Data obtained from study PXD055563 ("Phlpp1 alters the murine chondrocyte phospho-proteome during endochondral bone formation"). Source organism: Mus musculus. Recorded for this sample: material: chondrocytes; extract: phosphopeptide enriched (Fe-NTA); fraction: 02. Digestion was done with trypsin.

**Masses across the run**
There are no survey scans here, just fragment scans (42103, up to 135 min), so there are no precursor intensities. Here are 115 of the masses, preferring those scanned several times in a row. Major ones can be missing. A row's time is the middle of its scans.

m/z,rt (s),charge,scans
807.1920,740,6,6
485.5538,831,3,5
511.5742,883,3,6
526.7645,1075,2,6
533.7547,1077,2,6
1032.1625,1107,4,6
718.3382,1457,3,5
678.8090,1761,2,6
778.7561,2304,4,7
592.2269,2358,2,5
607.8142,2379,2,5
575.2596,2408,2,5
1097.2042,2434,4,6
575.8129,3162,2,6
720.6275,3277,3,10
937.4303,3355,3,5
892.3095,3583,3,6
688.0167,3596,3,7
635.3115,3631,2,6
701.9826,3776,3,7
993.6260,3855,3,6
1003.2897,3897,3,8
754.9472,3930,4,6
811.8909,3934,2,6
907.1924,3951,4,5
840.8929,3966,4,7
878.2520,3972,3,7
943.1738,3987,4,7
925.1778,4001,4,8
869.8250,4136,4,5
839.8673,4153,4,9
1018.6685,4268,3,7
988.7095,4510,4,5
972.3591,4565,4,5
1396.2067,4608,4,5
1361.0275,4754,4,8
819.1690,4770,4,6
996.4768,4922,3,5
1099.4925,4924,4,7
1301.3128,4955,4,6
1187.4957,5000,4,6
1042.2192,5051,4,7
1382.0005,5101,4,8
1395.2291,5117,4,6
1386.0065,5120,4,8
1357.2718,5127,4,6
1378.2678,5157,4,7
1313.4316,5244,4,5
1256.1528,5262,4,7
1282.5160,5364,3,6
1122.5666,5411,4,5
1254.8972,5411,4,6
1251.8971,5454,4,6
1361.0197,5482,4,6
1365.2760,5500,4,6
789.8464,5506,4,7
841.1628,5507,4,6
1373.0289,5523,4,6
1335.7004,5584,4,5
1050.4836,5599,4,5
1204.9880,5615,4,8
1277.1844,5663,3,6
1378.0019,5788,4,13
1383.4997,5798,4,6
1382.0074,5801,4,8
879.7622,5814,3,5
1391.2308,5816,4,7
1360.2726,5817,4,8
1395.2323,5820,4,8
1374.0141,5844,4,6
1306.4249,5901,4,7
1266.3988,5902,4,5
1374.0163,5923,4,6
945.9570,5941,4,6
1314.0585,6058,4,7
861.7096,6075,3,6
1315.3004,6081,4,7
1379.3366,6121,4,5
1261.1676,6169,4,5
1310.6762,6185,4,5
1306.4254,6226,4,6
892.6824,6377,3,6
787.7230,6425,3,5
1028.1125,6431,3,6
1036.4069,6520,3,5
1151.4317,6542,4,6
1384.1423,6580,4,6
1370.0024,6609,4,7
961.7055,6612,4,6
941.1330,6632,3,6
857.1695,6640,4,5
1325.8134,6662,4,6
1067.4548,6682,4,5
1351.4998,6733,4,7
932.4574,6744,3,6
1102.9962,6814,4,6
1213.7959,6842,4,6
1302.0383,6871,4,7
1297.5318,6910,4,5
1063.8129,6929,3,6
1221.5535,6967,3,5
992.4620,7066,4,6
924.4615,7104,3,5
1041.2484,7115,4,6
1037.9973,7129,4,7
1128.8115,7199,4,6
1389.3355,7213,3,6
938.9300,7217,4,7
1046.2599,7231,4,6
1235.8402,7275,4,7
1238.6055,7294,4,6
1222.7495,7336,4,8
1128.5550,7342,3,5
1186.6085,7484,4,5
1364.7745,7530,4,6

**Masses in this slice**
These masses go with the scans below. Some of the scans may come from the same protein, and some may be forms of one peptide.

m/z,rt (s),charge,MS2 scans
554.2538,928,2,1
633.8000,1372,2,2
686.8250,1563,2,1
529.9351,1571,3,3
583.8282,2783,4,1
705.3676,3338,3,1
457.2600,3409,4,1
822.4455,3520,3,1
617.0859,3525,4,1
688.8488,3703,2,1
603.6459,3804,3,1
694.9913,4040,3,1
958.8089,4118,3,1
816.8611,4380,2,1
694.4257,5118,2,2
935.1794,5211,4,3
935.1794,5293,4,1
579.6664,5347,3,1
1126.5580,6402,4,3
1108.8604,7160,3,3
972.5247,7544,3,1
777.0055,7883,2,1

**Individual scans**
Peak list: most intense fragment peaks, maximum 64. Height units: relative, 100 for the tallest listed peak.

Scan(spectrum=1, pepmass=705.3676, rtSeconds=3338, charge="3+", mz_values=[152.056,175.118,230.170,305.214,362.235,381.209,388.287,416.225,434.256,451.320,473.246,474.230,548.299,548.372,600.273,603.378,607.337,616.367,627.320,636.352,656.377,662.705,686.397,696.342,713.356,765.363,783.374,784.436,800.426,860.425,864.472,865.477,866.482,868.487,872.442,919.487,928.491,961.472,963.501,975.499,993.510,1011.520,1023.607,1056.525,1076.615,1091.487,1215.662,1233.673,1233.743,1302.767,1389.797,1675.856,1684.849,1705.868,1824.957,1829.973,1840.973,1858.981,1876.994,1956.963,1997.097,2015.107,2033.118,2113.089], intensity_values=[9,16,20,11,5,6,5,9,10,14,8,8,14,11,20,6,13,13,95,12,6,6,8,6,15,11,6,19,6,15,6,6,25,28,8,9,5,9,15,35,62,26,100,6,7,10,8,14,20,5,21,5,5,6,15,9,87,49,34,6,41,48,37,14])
Peptide call: [+304.2071]-GNK[+304.2071]DPLSS[+79.9663]PGGPGSR
Conf.: very likely, 90%
Competing matches: [+304.2071]-GNK[+304.2071]DPLS[+79.9663]SPGGPGSR (long shot, 5%)
Localization is not certain.
Ion assignments (first sequence): 175.118 (y1) | 416.225 (y4) | 473.246 (y5) | 627.320 (y7) | 1091.487 (y11) | 362.235 (b1) | 1023.607 (b4) | 1233.743 (b6) | 696.342 (y8-98) | 783.374 (y9-98) | 993.510 (y11-98) | 1302.767 (b7-18) | 1389.797 (b8-98) | 305.214 (tag ion)

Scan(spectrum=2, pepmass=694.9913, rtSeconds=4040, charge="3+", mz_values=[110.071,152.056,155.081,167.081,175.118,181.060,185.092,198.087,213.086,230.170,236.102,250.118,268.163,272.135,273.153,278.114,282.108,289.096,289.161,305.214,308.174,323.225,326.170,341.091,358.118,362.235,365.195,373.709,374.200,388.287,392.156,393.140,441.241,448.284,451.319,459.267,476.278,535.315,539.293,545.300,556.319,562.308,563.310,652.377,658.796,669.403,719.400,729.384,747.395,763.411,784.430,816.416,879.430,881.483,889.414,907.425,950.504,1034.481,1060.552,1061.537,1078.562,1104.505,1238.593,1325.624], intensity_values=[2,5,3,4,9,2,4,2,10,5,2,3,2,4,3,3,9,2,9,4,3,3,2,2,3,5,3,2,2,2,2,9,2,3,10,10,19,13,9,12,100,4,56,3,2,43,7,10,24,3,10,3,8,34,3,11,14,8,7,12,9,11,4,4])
Peptide call: [+304.2071]-GNSPSC[+57.0215]QS[+79.9663]PDLPGINR
Conf.: near certain, 99%
Ion assignments: 175.118 (y1) | 289.161 (y2) | 459.267 (y4) | 556.319 (y5) | 669.403 (y6) | 784.430 (y7) | 881.483 (y8) | 441.241 (y8^2) | 362.235 (b1) | 476.278 (b2) | 563.310 (b3) | 747.395 (b5) | 907.425 (b6) | 272.135 (y2-17) | 539.293 (y5-17) | 652.377 (y6-17) | 950.504 (y9-98) | 1078.562 (y10-98) | 1238.593 (y11-98) | 1325.624 (y12-98) | 545.300 (b3-18) | 729.384 (b5-18) | 889.414 (b6-18) | 1104.505 (b8-98) | 448.284 (a2) | 535.315 (a3) | 719.400 (a5) | 879.430 (a6) | 155.081 (int. PG) | 167.081 (int. SP-18) | 185.092 (int. SP) | 213.086 (int. PD) | 268.163 (int. LPG) | 289.096 (int. C[+57.0215]Q) | 326.170 (int. PDL) | 305.214 (tag ion)

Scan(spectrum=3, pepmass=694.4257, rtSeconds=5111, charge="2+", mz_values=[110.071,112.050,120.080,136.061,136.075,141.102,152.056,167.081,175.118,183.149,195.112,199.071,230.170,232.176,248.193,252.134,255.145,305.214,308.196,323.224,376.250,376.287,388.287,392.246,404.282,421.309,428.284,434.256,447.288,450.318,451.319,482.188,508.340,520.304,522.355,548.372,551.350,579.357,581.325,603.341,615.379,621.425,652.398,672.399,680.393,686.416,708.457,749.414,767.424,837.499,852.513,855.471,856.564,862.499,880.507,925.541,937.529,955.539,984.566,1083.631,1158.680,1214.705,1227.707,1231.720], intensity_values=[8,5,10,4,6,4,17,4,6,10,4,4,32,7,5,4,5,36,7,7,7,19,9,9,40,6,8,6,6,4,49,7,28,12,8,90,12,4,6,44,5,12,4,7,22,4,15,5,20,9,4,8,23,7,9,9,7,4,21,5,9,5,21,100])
Peptide call: [+304.2071]-VFESIGK[+304.2071]
Conf.: near certain, 99%
Ion assignments: 451.319 (y1) | 508.340 (y2) | 621.425 (y3) | 708.457 (y4) | 837.499 (y5) | 984.566 (y6) | 404.282 (b1) | 551.350 (b2) | 680.393 (b3) | 767.424 (b4) | 880.507 (b5) | 937.529 (b6) | 749.414 (b4-18) | 862.499 (b5-18) | 376.287 (a1) | 652.398 (a3) | 852.513 (a5) | 120.080 (Imm-F) | 305.214 (tag ion)

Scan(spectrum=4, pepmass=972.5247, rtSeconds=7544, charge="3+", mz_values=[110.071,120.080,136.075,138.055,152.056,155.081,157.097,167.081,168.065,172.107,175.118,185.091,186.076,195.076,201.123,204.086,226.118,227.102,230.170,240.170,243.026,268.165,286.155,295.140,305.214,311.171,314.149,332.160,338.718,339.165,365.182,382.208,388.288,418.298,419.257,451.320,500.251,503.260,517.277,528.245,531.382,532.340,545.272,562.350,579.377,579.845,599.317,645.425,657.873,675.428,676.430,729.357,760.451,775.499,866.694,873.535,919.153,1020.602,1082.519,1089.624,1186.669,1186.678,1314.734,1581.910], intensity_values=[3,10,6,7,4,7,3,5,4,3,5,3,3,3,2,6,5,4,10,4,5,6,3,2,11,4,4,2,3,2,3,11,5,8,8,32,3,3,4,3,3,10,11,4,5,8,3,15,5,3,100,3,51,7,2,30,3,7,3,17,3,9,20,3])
Peptide call: [+304.2071]-NLLDLFS[+79.9663]PQPSPGLNYVPQK[+304.2071]
Conf.: near certain, 99%
Ion assignments: 451.320 (y1) | 579.377 (y2) | 676.430 (y3) | 338.718 (y3^2) | 775.499 (y4) | 419.257 (b1) | 532.340 (b2) | 645.425 (b3) | 760.451 (b4) | 873.535 (b5) | 1020.602 (b6) | 562.350 (y2-17) | 1089.624 (b7-98) | 1186.678 (b8-98) | 1314.734 (b9-98) | 155.081 (int. PG) | 157.097 (int. PS-28) | 167.081 (int. PS-18) | 185.091 (int. PS) | 226.118 (int. PQ) | 268.165 (int. PGL) | 339.165 (int. PSPG) | 382.208 (int. PGLN) | 545.272 (int. PGLNY) | 120.080 (Imm-F) | 136.075 (Imm-Y) | 305.214 (tag ion)

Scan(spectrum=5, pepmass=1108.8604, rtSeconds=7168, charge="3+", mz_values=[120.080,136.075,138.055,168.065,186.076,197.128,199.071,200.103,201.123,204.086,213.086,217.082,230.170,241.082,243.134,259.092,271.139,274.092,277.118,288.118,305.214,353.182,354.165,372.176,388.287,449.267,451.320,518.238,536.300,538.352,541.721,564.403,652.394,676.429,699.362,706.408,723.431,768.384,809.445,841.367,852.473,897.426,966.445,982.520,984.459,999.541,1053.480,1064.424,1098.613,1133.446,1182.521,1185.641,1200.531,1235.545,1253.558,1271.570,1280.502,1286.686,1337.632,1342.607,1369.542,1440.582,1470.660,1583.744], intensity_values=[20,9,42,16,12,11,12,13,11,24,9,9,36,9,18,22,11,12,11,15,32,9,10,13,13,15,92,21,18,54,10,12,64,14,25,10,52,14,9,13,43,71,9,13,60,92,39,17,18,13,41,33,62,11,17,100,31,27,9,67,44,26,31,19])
Peptide call: [+304.2071]-GSSYS[+79.9663]ESSEAAQLEEVTSVFEANSK[+304.2071]
Conf.: near certain, 98%
Ion assignments: 451.320 (y1) | 538.352 (y2) | 652.394 (y3) | 723.431 (y4) | 852.473 (y5) | 999.541 (y6) | 1098.613 (y7) | 1185.641 (y8) | 1286.686 (y9) | 449.267 (b2) | 536.300 (b3) | 699.362 (b4) | 1369.542 (b10) | 1440.582 (b11) | 706.408 (y4-17) | 982.520 (y6-17) | 768.384 (b5-98) | 897.426 (b6-98) | 984.459 (b7-98) | 1064.424 (b7-18) | 1200.531 (b9-98) | 1280.502 (b9-18) | 1271.570 (b10-98) | 1342.607 (b11-98) | 1470.660 (b12-98) | 1583.744 (b13-98) | 199.071 (int. ES-18) | 200.103 (int. AQ) | 201.123 (int. VT) | 217.082 (int. ES) | 241.082 (int. EE-18) | 243.134 (int. LE) | 259.092 (int. EE) | 271.139 (int. AAQ) | 277.118 (int. FE) | 288.118 (int. SEA) | 354.165 (int. LEE-18) | 372.176 (int. LEE) | 120.080 (Imm-F) | 136.075 (Imm-Y) | 305.214 (tag ion)

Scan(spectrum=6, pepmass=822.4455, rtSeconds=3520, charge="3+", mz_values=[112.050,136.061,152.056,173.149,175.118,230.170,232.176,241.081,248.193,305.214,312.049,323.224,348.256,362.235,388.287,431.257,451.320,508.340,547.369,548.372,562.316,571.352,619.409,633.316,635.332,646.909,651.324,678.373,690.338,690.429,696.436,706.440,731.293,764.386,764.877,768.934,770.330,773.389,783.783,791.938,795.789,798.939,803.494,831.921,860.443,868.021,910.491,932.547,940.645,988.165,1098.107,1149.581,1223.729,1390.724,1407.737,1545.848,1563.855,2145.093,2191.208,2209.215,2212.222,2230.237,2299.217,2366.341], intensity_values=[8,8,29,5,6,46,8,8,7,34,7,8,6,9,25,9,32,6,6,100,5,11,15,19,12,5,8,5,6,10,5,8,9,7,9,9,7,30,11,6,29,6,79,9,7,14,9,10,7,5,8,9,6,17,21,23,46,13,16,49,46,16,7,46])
Peptide call: [+304.2071]-GS[+79.9663]SDGGLQSGK[+304.2071]PSAPK[+304.2071]
Conf.: very likely, 85%
Competing matches: [+304.2071]-GSS[+79.9663]DGGLQSGK[+304.2071]PSAPK[+304.2071] (long shot, 15%)
Localization is not certain.
Ion assignments (first sequence): 451.320 (y1) | 548.372 (y2) | 619.409 (y3) | 706.440 (y4) | 803.494 (y5) | 646.909 (y7^2) | 690.429 (y8^2) | 868.021 (y12^2) | 362.235 (b1) | 731.293 (b4) | 831.921 (b11^2) | 431.257 (b2-98) | 633.316 (b4-98) | 690.338 (b5-98) | 860.443 (b7-98) | 910.491 (b14-98^2) | 305.214 (tag ion)

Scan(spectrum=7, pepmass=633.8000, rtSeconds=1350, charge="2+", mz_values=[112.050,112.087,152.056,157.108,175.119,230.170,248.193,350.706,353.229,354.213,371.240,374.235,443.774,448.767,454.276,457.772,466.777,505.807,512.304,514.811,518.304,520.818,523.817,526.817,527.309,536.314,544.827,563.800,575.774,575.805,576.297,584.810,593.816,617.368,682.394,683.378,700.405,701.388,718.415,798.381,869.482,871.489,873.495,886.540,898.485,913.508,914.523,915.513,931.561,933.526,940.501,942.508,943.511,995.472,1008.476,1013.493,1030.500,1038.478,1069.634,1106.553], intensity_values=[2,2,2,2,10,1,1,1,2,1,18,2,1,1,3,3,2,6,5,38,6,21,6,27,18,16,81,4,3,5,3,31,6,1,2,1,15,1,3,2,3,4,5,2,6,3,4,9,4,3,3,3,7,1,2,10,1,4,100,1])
Peptide call: [+304.2071]-S[+79.9663]RST[+79.9663]PVR
Conf.: likely, 80%
Competing matches: [+304.2071]-SRS[+79.9663]T[+79.9663]PVR (long shot, 10%)
Localization is not certain.
Ion assignments (first sequence): 175.119 (y1) | 371.240 (y3) | 157.108 (y1-18) | 353.229 (y3-18) | 354.213 (y3-17) | 454.276 (y4-98) | 617.368 (b3-98) | 798.381 (b4-98) | 584.810 (p-98^2) | 112.087 (Imm-R-17)

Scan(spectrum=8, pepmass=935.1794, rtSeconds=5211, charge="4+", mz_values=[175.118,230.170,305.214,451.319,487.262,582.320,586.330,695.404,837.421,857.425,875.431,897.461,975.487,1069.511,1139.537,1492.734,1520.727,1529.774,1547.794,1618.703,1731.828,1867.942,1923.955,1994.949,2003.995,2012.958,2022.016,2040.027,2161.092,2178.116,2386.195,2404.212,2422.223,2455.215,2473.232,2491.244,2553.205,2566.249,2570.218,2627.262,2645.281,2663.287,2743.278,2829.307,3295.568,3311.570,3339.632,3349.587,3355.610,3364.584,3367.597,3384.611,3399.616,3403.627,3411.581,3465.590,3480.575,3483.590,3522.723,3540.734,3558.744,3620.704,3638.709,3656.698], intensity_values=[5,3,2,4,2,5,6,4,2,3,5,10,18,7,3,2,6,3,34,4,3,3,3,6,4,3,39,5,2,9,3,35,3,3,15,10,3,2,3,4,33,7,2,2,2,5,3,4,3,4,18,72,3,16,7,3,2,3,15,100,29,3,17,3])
Peptide call: [+304.2071]-GGYLSDGDS[+79.9663]PERPGGPPS[+79.9663]PTAFRPYEVGPSAR
Conf.: very likely, 85%
Competing matches: [+304.2071]-GGYLSDGDS[+79.9663]PERPGGPPSPT[+79.9663]AFRPYEVGPSAR (long shot, 5%)
Localization is not certain.
Ion assignments (first sequence): 175.118 (y1) | 487.262 (y5) | 586.330 (y6) | 975.487 (y9) | 1547.794 (y14) | 582.320 (b3) | 695.404 (b4) | 897.461 (b6) | 1069.511 (b8) | 1618.703 (b12) | 1529.774 (y14-18) | 1867.942 (y18-98) | 2022.016 (y20-98) | 2178.116 (y21-98) | 2404.212 (y23-98) | 2743.278 (y26-98) | 1520.727 (b12-98) | 1731.828 (b15-98) | 3465.590 (b31-98) | 305.214 (tag ion)

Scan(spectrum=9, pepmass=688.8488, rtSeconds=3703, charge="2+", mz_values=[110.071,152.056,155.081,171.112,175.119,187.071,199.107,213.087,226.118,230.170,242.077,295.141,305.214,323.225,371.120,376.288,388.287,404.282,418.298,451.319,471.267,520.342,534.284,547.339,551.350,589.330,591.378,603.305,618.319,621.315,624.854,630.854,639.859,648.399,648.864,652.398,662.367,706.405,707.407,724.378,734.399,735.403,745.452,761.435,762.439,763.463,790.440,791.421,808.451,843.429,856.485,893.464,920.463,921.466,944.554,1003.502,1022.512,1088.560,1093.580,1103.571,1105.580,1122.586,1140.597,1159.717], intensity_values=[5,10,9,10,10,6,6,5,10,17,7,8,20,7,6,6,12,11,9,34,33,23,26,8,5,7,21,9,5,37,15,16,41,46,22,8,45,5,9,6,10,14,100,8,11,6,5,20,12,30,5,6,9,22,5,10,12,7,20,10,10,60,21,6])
Peptide call: [+304.2071]-VFTSS[+79.9663]PQAR
Conf.: likely, 75%
Competing matches: [+304.2071]-VFTS[+79.9663]SPQAR (long shot, 15%)
Localization is not certain.
Ion assignments (first sequence): 175.119 (y1) | 471.267 (y4) | 404.282 (b1) | 551.350 (b2) | 652.398 (b3) | 808.451 (b5-98) | 376.288 (a1) | 639.859 (p-98^2) | 305.214 (tag ion)

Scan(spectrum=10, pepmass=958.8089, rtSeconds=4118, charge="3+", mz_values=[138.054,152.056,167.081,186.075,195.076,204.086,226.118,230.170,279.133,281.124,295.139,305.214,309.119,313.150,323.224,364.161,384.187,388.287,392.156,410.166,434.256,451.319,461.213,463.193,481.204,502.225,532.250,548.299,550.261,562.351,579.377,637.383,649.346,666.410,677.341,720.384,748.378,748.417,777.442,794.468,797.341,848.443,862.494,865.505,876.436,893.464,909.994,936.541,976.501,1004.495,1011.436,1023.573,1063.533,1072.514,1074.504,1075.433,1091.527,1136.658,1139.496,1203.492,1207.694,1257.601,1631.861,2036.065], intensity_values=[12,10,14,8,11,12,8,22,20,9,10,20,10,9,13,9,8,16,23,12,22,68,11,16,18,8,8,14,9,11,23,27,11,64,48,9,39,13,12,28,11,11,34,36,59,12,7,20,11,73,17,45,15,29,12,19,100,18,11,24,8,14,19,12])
Peptide call: [+304.2071]-ENEAQQSPS[+79.9663]PNTALSAAQSQK[+304.2071]
Conf.: very likely, 95%
Ion assignments: 451.319 (y1) | 579.377 (y2) | 666.410 (y3) | 794.468 (y4) | 865.505 (y5) | 936.541 (y6) | 1023.573 (y7) | 1136.658 (y8) | 1207.694 (y9) | 434.256 (b1) | 548.299 (b2) | 677.341 (b3) | 748.378 (b4) | 876.436 (b5) | 1004.495 (b6) | 1091.527 (b7) | 562.351 (y2-17) | 777.442 (y4-17) | 1074.504 (b7-17) | 1257.601 (b9-98) | 649.346 (a3) | 720.384 (a4) | 848.443 (a5) | 976.501 (a6) | 1063.533 (a7) | 295.139 (int. QSP-18) | 313.150 (int. QSP) | 384.187 (int. PNTA) | 305.214 (tag ion)

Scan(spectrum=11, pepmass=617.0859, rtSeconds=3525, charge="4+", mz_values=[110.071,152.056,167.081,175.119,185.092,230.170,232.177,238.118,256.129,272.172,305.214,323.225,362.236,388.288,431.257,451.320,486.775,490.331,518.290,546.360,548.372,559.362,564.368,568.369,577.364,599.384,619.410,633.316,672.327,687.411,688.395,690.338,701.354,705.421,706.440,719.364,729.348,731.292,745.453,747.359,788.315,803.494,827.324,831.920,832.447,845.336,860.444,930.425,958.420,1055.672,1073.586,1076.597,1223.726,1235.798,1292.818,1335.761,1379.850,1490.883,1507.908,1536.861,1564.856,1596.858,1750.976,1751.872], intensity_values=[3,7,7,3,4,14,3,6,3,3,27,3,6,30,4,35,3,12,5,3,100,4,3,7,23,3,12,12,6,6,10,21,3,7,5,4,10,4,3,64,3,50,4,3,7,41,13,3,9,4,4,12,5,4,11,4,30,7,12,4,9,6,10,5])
Same neutral mass as scan 6, at another charge and at about the same time. The peaks in common include scan 6's b1, b4, b11^2, y1, y2, y3, y4 and y5.
Peptide call: [+304.2071]-GS[+79.9663]SDGGLQSGK[+304.2071]PSAPK[+304.2071]
Conf.: likely, 70%
Competing matches: [+304.2071]-GSS[+79.9663]DGGLQSGK[+304.2071]PSAPK[+304.2071] (long shot, 30%)
Localization is not certain.
Ion assignments (first sequence): 451.320 (y1) | 548.372 (y2) | 619.410 (y3) | 706.440 (y4) | 803.494 (y5) | 1235.798 (y6) | 1292.818 (y7) | 1379.850 (y8) | 1507.908 (y9) | 362.236 (b1) | 731.292 (b4) | 788.315 (b5) | 845.336 (b6) | 958.420 (b7) | 831.920 (b11^2) | 1490.883 (y9-17) | 745.453 (y9-18^2) | 431.257 (b2-98) | 518.290 (b3-98) | 633.316 (b4-98) | 690.338 (b5-98) | 747.359 (b6-98) | 827.324 (b6-18) | 860.444 (b7-98) | 1564.856 (b11-98) | 930.425 (a7) | 167.081 (int. PS-18) | 185.092 (int. PS) | 238.118 (int. PSA-18) | 256.129 (int. PSA) | 490.331 (int. GK[+304.2071]) | 577.364 (int. SGK[+304.2071]) | 705.421 (int. QSGK[+304.2071]) | 305.214 (tag ion)

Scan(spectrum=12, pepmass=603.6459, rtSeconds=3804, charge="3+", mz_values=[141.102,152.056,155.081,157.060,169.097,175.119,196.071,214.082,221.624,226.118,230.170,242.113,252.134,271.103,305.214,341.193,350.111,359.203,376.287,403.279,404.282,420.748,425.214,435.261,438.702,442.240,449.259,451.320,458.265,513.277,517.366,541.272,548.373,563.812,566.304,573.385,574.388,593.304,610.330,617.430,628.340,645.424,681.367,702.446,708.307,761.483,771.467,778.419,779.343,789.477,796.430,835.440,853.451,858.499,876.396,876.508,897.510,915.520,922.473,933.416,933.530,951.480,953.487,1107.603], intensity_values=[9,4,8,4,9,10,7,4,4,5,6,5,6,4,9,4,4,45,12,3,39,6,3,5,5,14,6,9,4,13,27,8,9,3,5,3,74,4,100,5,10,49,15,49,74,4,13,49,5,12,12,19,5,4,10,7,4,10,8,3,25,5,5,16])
Peptide call: [+304.2071]-VLGAGSSGPAPAT[+79.9663]PSR
Conf.: very likely, 95%
Ion assignments: 175.119 (y1) | 359.203 (y3) | 708.307 (y6) | 779.343 (y7) | 876.396 (y8) | 438.702 (y8^2) | 933.416 (y9) | 404.282 (b1) | 517.366 (b2) | 574.388 (b3) | 645.424 (b4) | 702.446 (b5) | 789.477 (b6) | 876.508 (b7) | 933.530 (b8) | 341.193 (y3-18) | 442.240 (y4-98) | 221.624 (y4-98^2) | 513.277 (y5-98) | 610.330 (y6-98) | 681.367 (y7-98) | 778.419 (y8-98) | 835.440 (y9-98) | 922.473 (y10-98) | 771.467 (b6-18) | 858.499 (b7-18) | 915.520 (b8-18) | 376.287 (a1) | 617.430 (a4) | 761.483 (a6) | 141.102 (int. PA-28) | 155.081 (int. GP) | 169.097 (int. PA) | 226.118 (int. GPA) | 242.113 (int. SGP) | 350.111 (int. PAT[+79.9663]) | 305.214 (tag ion)

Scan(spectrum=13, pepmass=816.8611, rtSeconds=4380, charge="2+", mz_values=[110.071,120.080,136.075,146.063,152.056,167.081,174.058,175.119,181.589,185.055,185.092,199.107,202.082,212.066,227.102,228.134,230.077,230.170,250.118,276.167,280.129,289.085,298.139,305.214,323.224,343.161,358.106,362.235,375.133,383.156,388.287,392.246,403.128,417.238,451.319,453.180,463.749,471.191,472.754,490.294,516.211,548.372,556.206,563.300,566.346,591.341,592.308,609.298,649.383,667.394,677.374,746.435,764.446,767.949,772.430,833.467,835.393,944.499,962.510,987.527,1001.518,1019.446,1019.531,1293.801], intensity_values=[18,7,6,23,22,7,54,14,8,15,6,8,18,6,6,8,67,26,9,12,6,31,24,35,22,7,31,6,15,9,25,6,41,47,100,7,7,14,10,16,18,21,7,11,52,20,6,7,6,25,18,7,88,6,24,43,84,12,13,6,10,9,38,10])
Peptide call: [+42.0106]-MDNLGES[+79.9663]PTDK[+304.2071]
Conf.: near certain, 99%
Ion assignments: 451.319 (y1) | 566.346 (y2) | 667.394 (y3) | 764.446 (y4) | 174.058 (b1) | 289.085 (b2) | 403.128 (b3) | 516.211 (b4) | 649.383 (y3-18) | 746.435 (y4-18) | 833.467 (y5-98) | 417.238 (y5-98^2) | 962.510 (y6-98) | 1019.531 (y7-98) | 556.206 (b5-17) | 146.063 (a1) | 375.133 (a3) | 199.107 (int. PT) | 202.082 (int. DN-28) | 228.134 (int. NL) | 230.077 (int. DN) | 343.161 (int. DNL) | 305.214 (tag ion)

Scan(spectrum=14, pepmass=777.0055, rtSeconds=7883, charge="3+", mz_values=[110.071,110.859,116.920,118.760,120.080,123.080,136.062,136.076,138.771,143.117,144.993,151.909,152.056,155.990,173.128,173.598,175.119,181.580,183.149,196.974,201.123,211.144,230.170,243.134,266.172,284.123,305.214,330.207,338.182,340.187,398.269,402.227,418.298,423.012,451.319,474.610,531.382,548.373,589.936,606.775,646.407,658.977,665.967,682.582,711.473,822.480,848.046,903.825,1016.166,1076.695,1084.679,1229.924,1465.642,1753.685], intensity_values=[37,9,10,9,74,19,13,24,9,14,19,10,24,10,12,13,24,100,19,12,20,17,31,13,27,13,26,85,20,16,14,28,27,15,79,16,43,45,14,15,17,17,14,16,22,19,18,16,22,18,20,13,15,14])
Peptide call: none found

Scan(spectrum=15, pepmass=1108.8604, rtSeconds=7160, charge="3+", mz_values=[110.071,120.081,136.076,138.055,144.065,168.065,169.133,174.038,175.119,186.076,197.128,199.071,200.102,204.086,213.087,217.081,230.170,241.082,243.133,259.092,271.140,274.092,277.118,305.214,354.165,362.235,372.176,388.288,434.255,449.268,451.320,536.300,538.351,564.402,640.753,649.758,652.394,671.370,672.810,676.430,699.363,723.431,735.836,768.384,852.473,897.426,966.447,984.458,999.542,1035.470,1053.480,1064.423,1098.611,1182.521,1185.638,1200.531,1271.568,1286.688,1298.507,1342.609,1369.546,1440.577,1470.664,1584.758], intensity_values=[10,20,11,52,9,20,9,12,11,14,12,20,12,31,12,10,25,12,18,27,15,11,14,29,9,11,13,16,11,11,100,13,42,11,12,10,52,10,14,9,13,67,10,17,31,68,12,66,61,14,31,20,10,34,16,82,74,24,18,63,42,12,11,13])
Same precursor as scan 5 and at about the same time. Recurring here: that scan's y2, y3, y4, y5, y6, y7, y8 and y9.
Peptide call: [+304.2071]-GSSYS[+79.9663]ESSEAAQLEEVTSVFEANSK[+304.2071]
Conf.: very likely, 95%
Ion assignments: 451.320 (y1) | 538.351 (y2) | 652.394 (y3) | 723.431 (y4) | 852.473 (y5) | 999.542 (y6) | 1098.611 (y7) | 1185.638 (y8) | 1286.688 (y9) | 362.235 (b1) | 449.268 (b2) | 536.300 (b3) | 699.363 (b4) | 1298.507 (b9) | 1369.546 (b10) | 1440.577 (b11) | 768.384 (b5-98) | 897.426 (b6-98) | 984.458 (b7-98) | 1064.423 (b7-18) | 1200.531 (b9-98) | 1271.568 (b10-98) | 1342.609 (b11-98) | 1470.664 (b12-98) | 671.370 (a4) | 199.071 (int. ES-18) | 200.102 (int. AQ) | 217.081 (int. ES) | 241.082 (int. EE-18) | 243.133 (int. LE) | 259.092 (int. EE) | 271.140 (int. AAQ) | 277.118 (int. FE) | 354.165 (int. LEE-18) | 372.176 (int. LEE) | 120.081 (Imm-F) | 136.076 (Imm-Y) | 305.214 (tag ion)

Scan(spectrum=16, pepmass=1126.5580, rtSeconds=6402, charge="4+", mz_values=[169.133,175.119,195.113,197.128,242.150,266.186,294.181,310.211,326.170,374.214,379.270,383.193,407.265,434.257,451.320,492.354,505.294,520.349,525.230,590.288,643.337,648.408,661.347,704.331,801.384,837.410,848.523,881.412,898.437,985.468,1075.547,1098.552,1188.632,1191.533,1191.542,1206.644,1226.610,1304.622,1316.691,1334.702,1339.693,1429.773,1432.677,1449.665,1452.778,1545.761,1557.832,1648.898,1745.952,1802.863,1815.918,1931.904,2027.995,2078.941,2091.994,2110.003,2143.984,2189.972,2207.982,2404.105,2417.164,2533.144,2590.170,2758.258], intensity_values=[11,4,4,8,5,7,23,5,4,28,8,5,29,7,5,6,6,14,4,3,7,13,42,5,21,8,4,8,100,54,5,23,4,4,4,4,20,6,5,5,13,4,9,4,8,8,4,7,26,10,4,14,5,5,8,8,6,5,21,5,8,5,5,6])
Peptide call: [+304.2071]-EASS[+79.9663]PPTHIQLQEEM[+15.9949]EPVEGPAPPVLIQLSPPNTDAGAR
Conf.: likely, 70%
Competing matches: [+304.2071]-EAS[+79.9663]SPPTHIQLQEEM[+15.9949]EPVEGPAPPVLIQLSPPNTDAGAR (long shot, 25%)
Localization is not certain.
Ion assignments (first sequence): 175.119 (y1) | 374.214 (y4) | 590.288 (y6) | 704.331 (y7) | 801.384 (y8) | 898.437 (y9) | 985.468 (y10) | 1098.552 (y11) | 1226.610 (y12) | 1339.693 (y13) | 1452.778 (y14) | 1648.898 (y16) | 1745.952 (y17) | 434.257 (b1) | 505.294 (b2) | 1191.533 (b8) | 1304.622 (b9) | 1432.677 (b10) | 1545.761 (b11) | 837.410 (b12^2) | 1802.863 (b13) | 1931.904 (b14) | 2078.941 (b15) | 2207.982 (b16) | 2404.105 (b18) | 2533.144 (b19) | 2590.170 (b20) | 2758.258 (b22) | 881.412 (y9-17) | 1815.918 (y34-17^2) | 661.347 (b4-98) | 1206.644 (b9-98) | 1334.702 (b10-98) | 2110.003 (b16-98) | 2143.984 (b16-64) | 2189.972 (b16-18) | 169.133 (int. PV-28) | 195.113 (int. PP) | 197.128 (int. PV) | 242.150 (int. IQ) | 294.181 (int. PPV) | 310.211 (int. PVL) | 326.170 (int. EPV) | 383.193 (int. PVEG) | 407.265 (int. PPVL) | 520.349 (int. PPVLI) | 525.230 (int. PPNTD) | 648.408 (int. PPVLIQ)

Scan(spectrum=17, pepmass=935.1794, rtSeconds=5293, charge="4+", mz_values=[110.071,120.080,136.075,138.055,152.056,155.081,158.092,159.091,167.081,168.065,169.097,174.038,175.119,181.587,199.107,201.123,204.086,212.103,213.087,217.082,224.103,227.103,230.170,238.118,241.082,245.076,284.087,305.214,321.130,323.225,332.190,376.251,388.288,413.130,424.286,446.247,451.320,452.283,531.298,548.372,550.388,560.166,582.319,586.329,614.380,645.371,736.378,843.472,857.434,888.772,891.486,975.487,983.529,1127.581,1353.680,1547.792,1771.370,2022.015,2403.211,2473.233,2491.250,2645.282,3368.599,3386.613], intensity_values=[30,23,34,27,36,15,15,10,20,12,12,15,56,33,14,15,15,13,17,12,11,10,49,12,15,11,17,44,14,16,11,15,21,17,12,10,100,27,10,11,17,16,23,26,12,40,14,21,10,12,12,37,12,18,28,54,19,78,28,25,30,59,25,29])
The same precursor as scan 8. A modification may sit on another residue here, which would move the fragments between the two sites. The peaks in common include that scan's b3, y1, y6, y9 and y14.
Peptide call: [+304.2071]-GGYLS[+79.9663]DGDSPERPGGPPS[+79.9663]PTAFRPYEVGPSAR
Conf.: likely, 75%
Competing matches: [+304.2071]-GGYLSDGDS[+79.9663]PERPGGPPS[+79.9663]PTAFRPYEVGPSAR (long shot, 10%)
Localization is not certain.
Ion assignments (first sequence): 175.119 (y1) | 586.329 (y6) | 975.487 (y9) | 1547.792 (y14) | 582.319 (b3) | 158.092 (y1-17) | 857.434 (y16-98^2) | 2022.015 (y20-98) | 2491.250 (y24-98) | 212.103 (int. PGG) | 120.080 (Imm-F) | 136.075 (Imm-Y) | 305.214 (tag ion)

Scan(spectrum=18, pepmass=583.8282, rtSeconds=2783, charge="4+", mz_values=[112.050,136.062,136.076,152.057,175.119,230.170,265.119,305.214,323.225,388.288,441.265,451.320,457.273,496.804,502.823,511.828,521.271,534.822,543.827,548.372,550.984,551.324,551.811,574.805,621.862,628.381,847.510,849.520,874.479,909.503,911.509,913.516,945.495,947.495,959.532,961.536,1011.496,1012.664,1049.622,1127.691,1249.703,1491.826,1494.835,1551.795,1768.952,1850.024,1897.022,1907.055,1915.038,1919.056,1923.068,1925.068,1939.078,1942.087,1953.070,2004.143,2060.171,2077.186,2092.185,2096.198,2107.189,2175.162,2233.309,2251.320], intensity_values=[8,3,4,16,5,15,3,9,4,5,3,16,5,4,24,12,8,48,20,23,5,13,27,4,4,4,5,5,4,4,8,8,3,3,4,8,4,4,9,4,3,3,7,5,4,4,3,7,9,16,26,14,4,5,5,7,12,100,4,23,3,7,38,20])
Peptide call: [+304.2071]-K[+304.2071]AS[+79.9663]DDDEK[+304.2071]K[+304.2071]
Conf.: very likely, 90%
Ion assignments: 451.320 (y1) | 1012.664 (y3) | 1127.691 (y4) | 621.862 (y5^2) | 496.804 (b4-98^2) | 305.214 (tag ion)

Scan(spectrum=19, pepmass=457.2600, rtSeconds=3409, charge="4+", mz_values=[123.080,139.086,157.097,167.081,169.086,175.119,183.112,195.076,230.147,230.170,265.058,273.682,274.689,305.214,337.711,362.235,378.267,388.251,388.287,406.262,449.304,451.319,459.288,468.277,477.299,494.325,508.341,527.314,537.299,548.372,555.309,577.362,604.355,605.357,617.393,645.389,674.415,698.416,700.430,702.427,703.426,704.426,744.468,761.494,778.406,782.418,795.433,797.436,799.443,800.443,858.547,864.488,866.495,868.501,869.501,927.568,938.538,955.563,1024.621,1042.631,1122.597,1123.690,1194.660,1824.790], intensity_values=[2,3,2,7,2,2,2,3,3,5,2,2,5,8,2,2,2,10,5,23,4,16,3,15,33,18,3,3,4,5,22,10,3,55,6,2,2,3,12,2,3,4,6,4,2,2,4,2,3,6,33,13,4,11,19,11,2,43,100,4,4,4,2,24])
Peptide call: [+304.2071]-TAQVPS[+79.9663]PPRGK[+304.2071]
Conf.: near certain, 99%
Ion assignments: 451.319 (y1) | 508.341 (y2) | 761.494 (y4) | 858.547 (y5) | 1122.597 (y7) | 406.262 (b1) | 477.299 (b2) | 605.357 (b3) | 704.426 (b4) | 744.468 (y4-17) | 927.568 (y6-98) | 1024.621 (y7-98) | 1123.690 (y8-98) | 459.288 (b2-18) | 378.267 (a1) | 449.304 (a2) | 577.362 (a3) | 265.058 (int. PS[+79.9663]) | 305.214 (tag ion)

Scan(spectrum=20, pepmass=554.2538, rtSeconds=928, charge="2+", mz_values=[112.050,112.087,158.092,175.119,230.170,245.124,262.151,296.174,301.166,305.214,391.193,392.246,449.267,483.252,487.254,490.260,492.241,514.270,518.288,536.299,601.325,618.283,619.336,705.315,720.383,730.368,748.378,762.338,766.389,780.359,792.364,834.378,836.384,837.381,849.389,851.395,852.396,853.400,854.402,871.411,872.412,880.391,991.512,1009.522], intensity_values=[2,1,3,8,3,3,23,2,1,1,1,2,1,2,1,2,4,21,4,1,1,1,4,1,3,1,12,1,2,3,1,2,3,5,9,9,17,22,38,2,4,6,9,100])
Peptide call: [+304.2071]-SGS[+79.9663]TESR
Conf.: very likely, 85%
Competing matches: [+304.2071]-SGST[+79.9663]ESR (long shot, 15%)
Localization is not certain.
Ion assignments (first sequence): 175.119 (y1) | 262.151 (y2) | 391.193 (y3) | 492.241 (y4) | 392.246 (b1) | 449.267 (b2) | 158.092 (y1-17) | 245.124 (y2-17) | 618.283 (y6-98) | 518.288 (b3-98) | 619.336 (b4-98) | 748.378 (b5-98) | 112.087 (Imm-R-17) | 305.214 (tag ion)

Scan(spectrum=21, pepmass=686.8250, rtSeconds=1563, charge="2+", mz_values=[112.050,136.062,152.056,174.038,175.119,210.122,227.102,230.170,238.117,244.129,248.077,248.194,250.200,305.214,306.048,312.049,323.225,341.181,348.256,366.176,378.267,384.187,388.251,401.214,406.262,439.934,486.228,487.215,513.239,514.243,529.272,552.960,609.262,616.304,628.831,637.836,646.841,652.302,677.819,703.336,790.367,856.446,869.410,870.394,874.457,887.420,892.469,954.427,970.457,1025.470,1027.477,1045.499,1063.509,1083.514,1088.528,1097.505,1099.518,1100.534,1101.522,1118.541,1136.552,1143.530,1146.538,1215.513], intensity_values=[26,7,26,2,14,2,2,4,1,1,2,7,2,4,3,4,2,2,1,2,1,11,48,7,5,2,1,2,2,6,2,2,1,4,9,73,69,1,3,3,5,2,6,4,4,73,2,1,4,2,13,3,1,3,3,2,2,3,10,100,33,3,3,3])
Peptide call: [+304.2071]-T[+79.9663]PSSSQPER
Conf.: near certain, 99%
Ion assignments: 175.119 (y1) | 401.214 (y3) | 529.272 (y4) | 616.304 (y5) | 703.336 (y6) | 790.367 (y7) | 887.420 (y8) | 486.228 (b1) | 384.187 (y3-17) | 869.410 (y8-18) | 870.394 (y8-17) | 652.302 (b3-18) | 874.457 (b6-98) | 954.427 (b6-18) | 637.836 (p-98^2) | 677.819 (p-18^2) | 487.215 (int. PSSSQ) | 305.214 (tag ion)

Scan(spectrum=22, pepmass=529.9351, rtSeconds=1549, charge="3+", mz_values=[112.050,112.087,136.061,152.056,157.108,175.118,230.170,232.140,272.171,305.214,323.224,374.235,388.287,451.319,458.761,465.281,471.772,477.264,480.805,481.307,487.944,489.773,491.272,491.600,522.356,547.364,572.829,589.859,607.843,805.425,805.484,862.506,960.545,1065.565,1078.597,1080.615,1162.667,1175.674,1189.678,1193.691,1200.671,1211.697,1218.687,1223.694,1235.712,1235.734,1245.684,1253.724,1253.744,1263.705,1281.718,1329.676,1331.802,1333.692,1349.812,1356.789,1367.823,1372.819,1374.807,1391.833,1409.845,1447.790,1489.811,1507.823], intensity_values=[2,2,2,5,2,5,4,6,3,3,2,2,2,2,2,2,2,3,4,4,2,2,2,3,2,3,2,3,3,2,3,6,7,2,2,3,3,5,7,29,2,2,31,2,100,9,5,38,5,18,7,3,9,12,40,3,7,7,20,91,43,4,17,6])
Peptide call: [+304.2071]-S[+79.9663]RS[+79.9663]K[+304.2071]EGR
Conf.: very likely, 90%
Ion assignments: 175.118 (y1) | 232.140 (y2) | 157.108 (y1-18) | 862.506 (y5-98) | 112.087 (Imm-R-17) | 305.214 (tag ion)

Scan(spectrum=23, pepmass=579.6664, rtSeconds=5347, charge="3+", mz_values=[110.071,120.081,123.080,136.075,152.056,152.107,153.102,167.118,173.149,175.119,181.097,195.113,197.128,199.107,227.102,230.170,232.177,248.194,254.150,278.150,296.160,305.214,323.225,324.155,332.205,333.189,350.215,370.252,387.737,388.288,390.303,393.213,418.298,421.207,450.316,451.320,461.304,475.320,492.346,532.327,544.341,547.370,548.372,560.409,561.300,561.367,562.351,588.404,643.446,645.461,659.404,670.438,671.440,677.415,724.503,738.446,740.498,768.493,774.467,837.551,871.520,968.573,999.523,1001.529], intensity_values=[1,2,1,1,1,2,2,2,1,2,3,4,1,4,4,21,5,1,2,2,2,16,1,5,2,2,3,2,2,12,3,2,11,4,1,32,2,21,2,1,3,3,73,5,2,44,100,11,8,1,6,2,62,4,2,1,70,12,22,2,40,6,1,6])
Peptide call: [+304.2071]-LGLT[+79.9663]PPPEPK[+304.2071]
Conf.: near certain, 99%
Ion assignments: 451.320 (y1) | 548.372 (y2) | 677.415 (y3) | 774.467 (y4) | 387.737 (y4^2) | 871.520 (y5) | 968.573 (y6) | 418.298 (b1) | 475.320 (b2) | 588.404 (b3) | 659.404 (y3-18) | 671.440 (b4-98) | 768.493 (b5-98) | 390.303 (a1) | 560.409 (a3) | 167.118 (int. PP-28) | 195.113 (int. PP) | 199.107 (int. PE-28) | 227.102 (int. PE) | 324.155 (int. PPE) | 421.207 (int. PPPE) | 305.214 (tag ion)

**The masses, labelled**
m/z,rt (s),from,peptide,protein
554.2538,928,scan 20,[+304.2071]-SGS[+79.9663]TESR (site uncertain),Eml3
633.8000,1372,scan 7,[+304.2071]-S[+79.9663]RST[+79.9663]PVR (site uncertain),Acin1
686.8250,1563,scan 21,[+304.2071]-T[+79.9663]PSSSQPER,Prpf3
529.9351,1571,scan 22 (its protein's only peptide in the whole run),[+304.2071]-S[+79.9663]RS[+79.9663]K[+304.2071]EGR,Rsrc2 (rests on one peptide)
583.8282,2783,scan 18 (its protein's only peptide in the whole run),[+304.2071]-K[+304.2071]AS[+79.9663]DDDEK[+304.2071]K[+304.2071],Atf7 (rests on one peptide)
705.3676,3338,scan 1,[+304.2071]-GNK[+304.2071]DPLSS[+79.9663]PGGPGSR (site uncertain),Eml3
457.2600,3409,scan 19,[+304.2071]-TAQVPS[+79.9663]PPRGK[+304.2071],Acin1
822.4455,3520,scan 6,[+304.2071]-GS[+79.9663]SDGGLQSGK[+304.2071]PSAPK[+304.2071] (site uncertain),Pelp1
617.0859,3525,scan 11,[+304.2071]-GS[+79.9663]SDGGLQSGK[+304.2071]PSAPK[+304.2071] (site uncertain),Pelp1
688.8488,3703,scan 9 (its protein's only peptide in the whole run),[+304.2071]-VFTSS[+79.9663]PQAR (site uncertain),Polr1g (rests on one peptide)
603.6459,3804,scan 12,[+304.2071]-VLGAGSSGPAPAT[+79.9663]PSR,Eml3
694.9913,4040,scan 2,[+304.2071]-GNSPSC[+57.0215]QS[+79.9663]PDLPGINR,Znf106
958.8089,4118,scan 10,[+304.2071]-ENEAQQSPS[+79.9663]PNTALSAAQSQK[+304.2071],Znf106
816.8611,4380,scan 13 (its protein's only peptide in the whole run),[+42.0106]-MDNLGES[+79.9663]PTDK[+304.2071],Taf11 (rests on one peptide)
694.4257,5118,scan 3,[+304.2071]-VFESIGK[+304.2071],Phb1
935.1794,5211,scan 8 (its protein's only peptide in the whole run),[+304.2071]-GGYLSDGDS[+79.9663]PERPGGPPS[+79.9663]PTAFRPYEVGPSAR (site uncertain),Syde1 (rests on one peptide)
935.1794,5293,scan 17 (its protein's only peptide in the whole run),[+304.2071]-GGYLS[+79.9663]DGDSPERPGGPPS[+79.9663]PTAFRPYEVGPSAR (site uncertain),Syde1 (rests on one peptide)
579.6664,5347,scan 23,[+304.2071]-LGLT[+79.9663]PPPEPK[+304.2071],Prpf3
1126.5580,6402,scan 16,[+304.2071]-EASS[+79.9663]PPTHIQLQEEM[+15.9949]EPVEGPAPPVLIQLSPPNTDAGAR (site uncertain),Acin1
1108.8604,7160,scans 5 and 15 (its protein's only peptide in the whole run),[+304.2071]-GSSYS[+79.9663]ESSEAAQLEEVTSVFEANSK[+304.2071],Wapl (rests on one peptide)
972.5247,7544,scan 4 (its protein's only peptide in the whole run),[+304.2071]-NLLDLFS[+79.9663]PQPSPGLNYVPQK[+304.2071],Gga2 (rests on one peptide)
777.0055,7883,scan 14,not assigned,-

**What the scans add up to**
- Scans 1, 12 and 20: 3 peptides of Echinoderm microtubule-associated protein-like 3 (Eml3, Q8VC03). These scans cover residues 185-206 and 870-885 of its 897 residues.
- Scans 2 and 10: 2 peptides of Zinc finger protein 106 (Znf106, O88466). These scans cover residues 901-921 and 1289-1304 of its 1888 residues.
- Scans 7, 16 and 19: 3 peptides of Apoptotic chromatin condensation inducer in the nucleus (Acin1, Q9JIX8). These scans cover residues 425-463, 998-1008 and 1326-1332 of its 1338 residues.
- Scans 21 and 23: 2 peptides of U4/U6 small nuclear ribonucleoprotein Prp3 (Prpf3, Q922U1). These scans cover residues 172-180 and 466-475 of its 683 residues.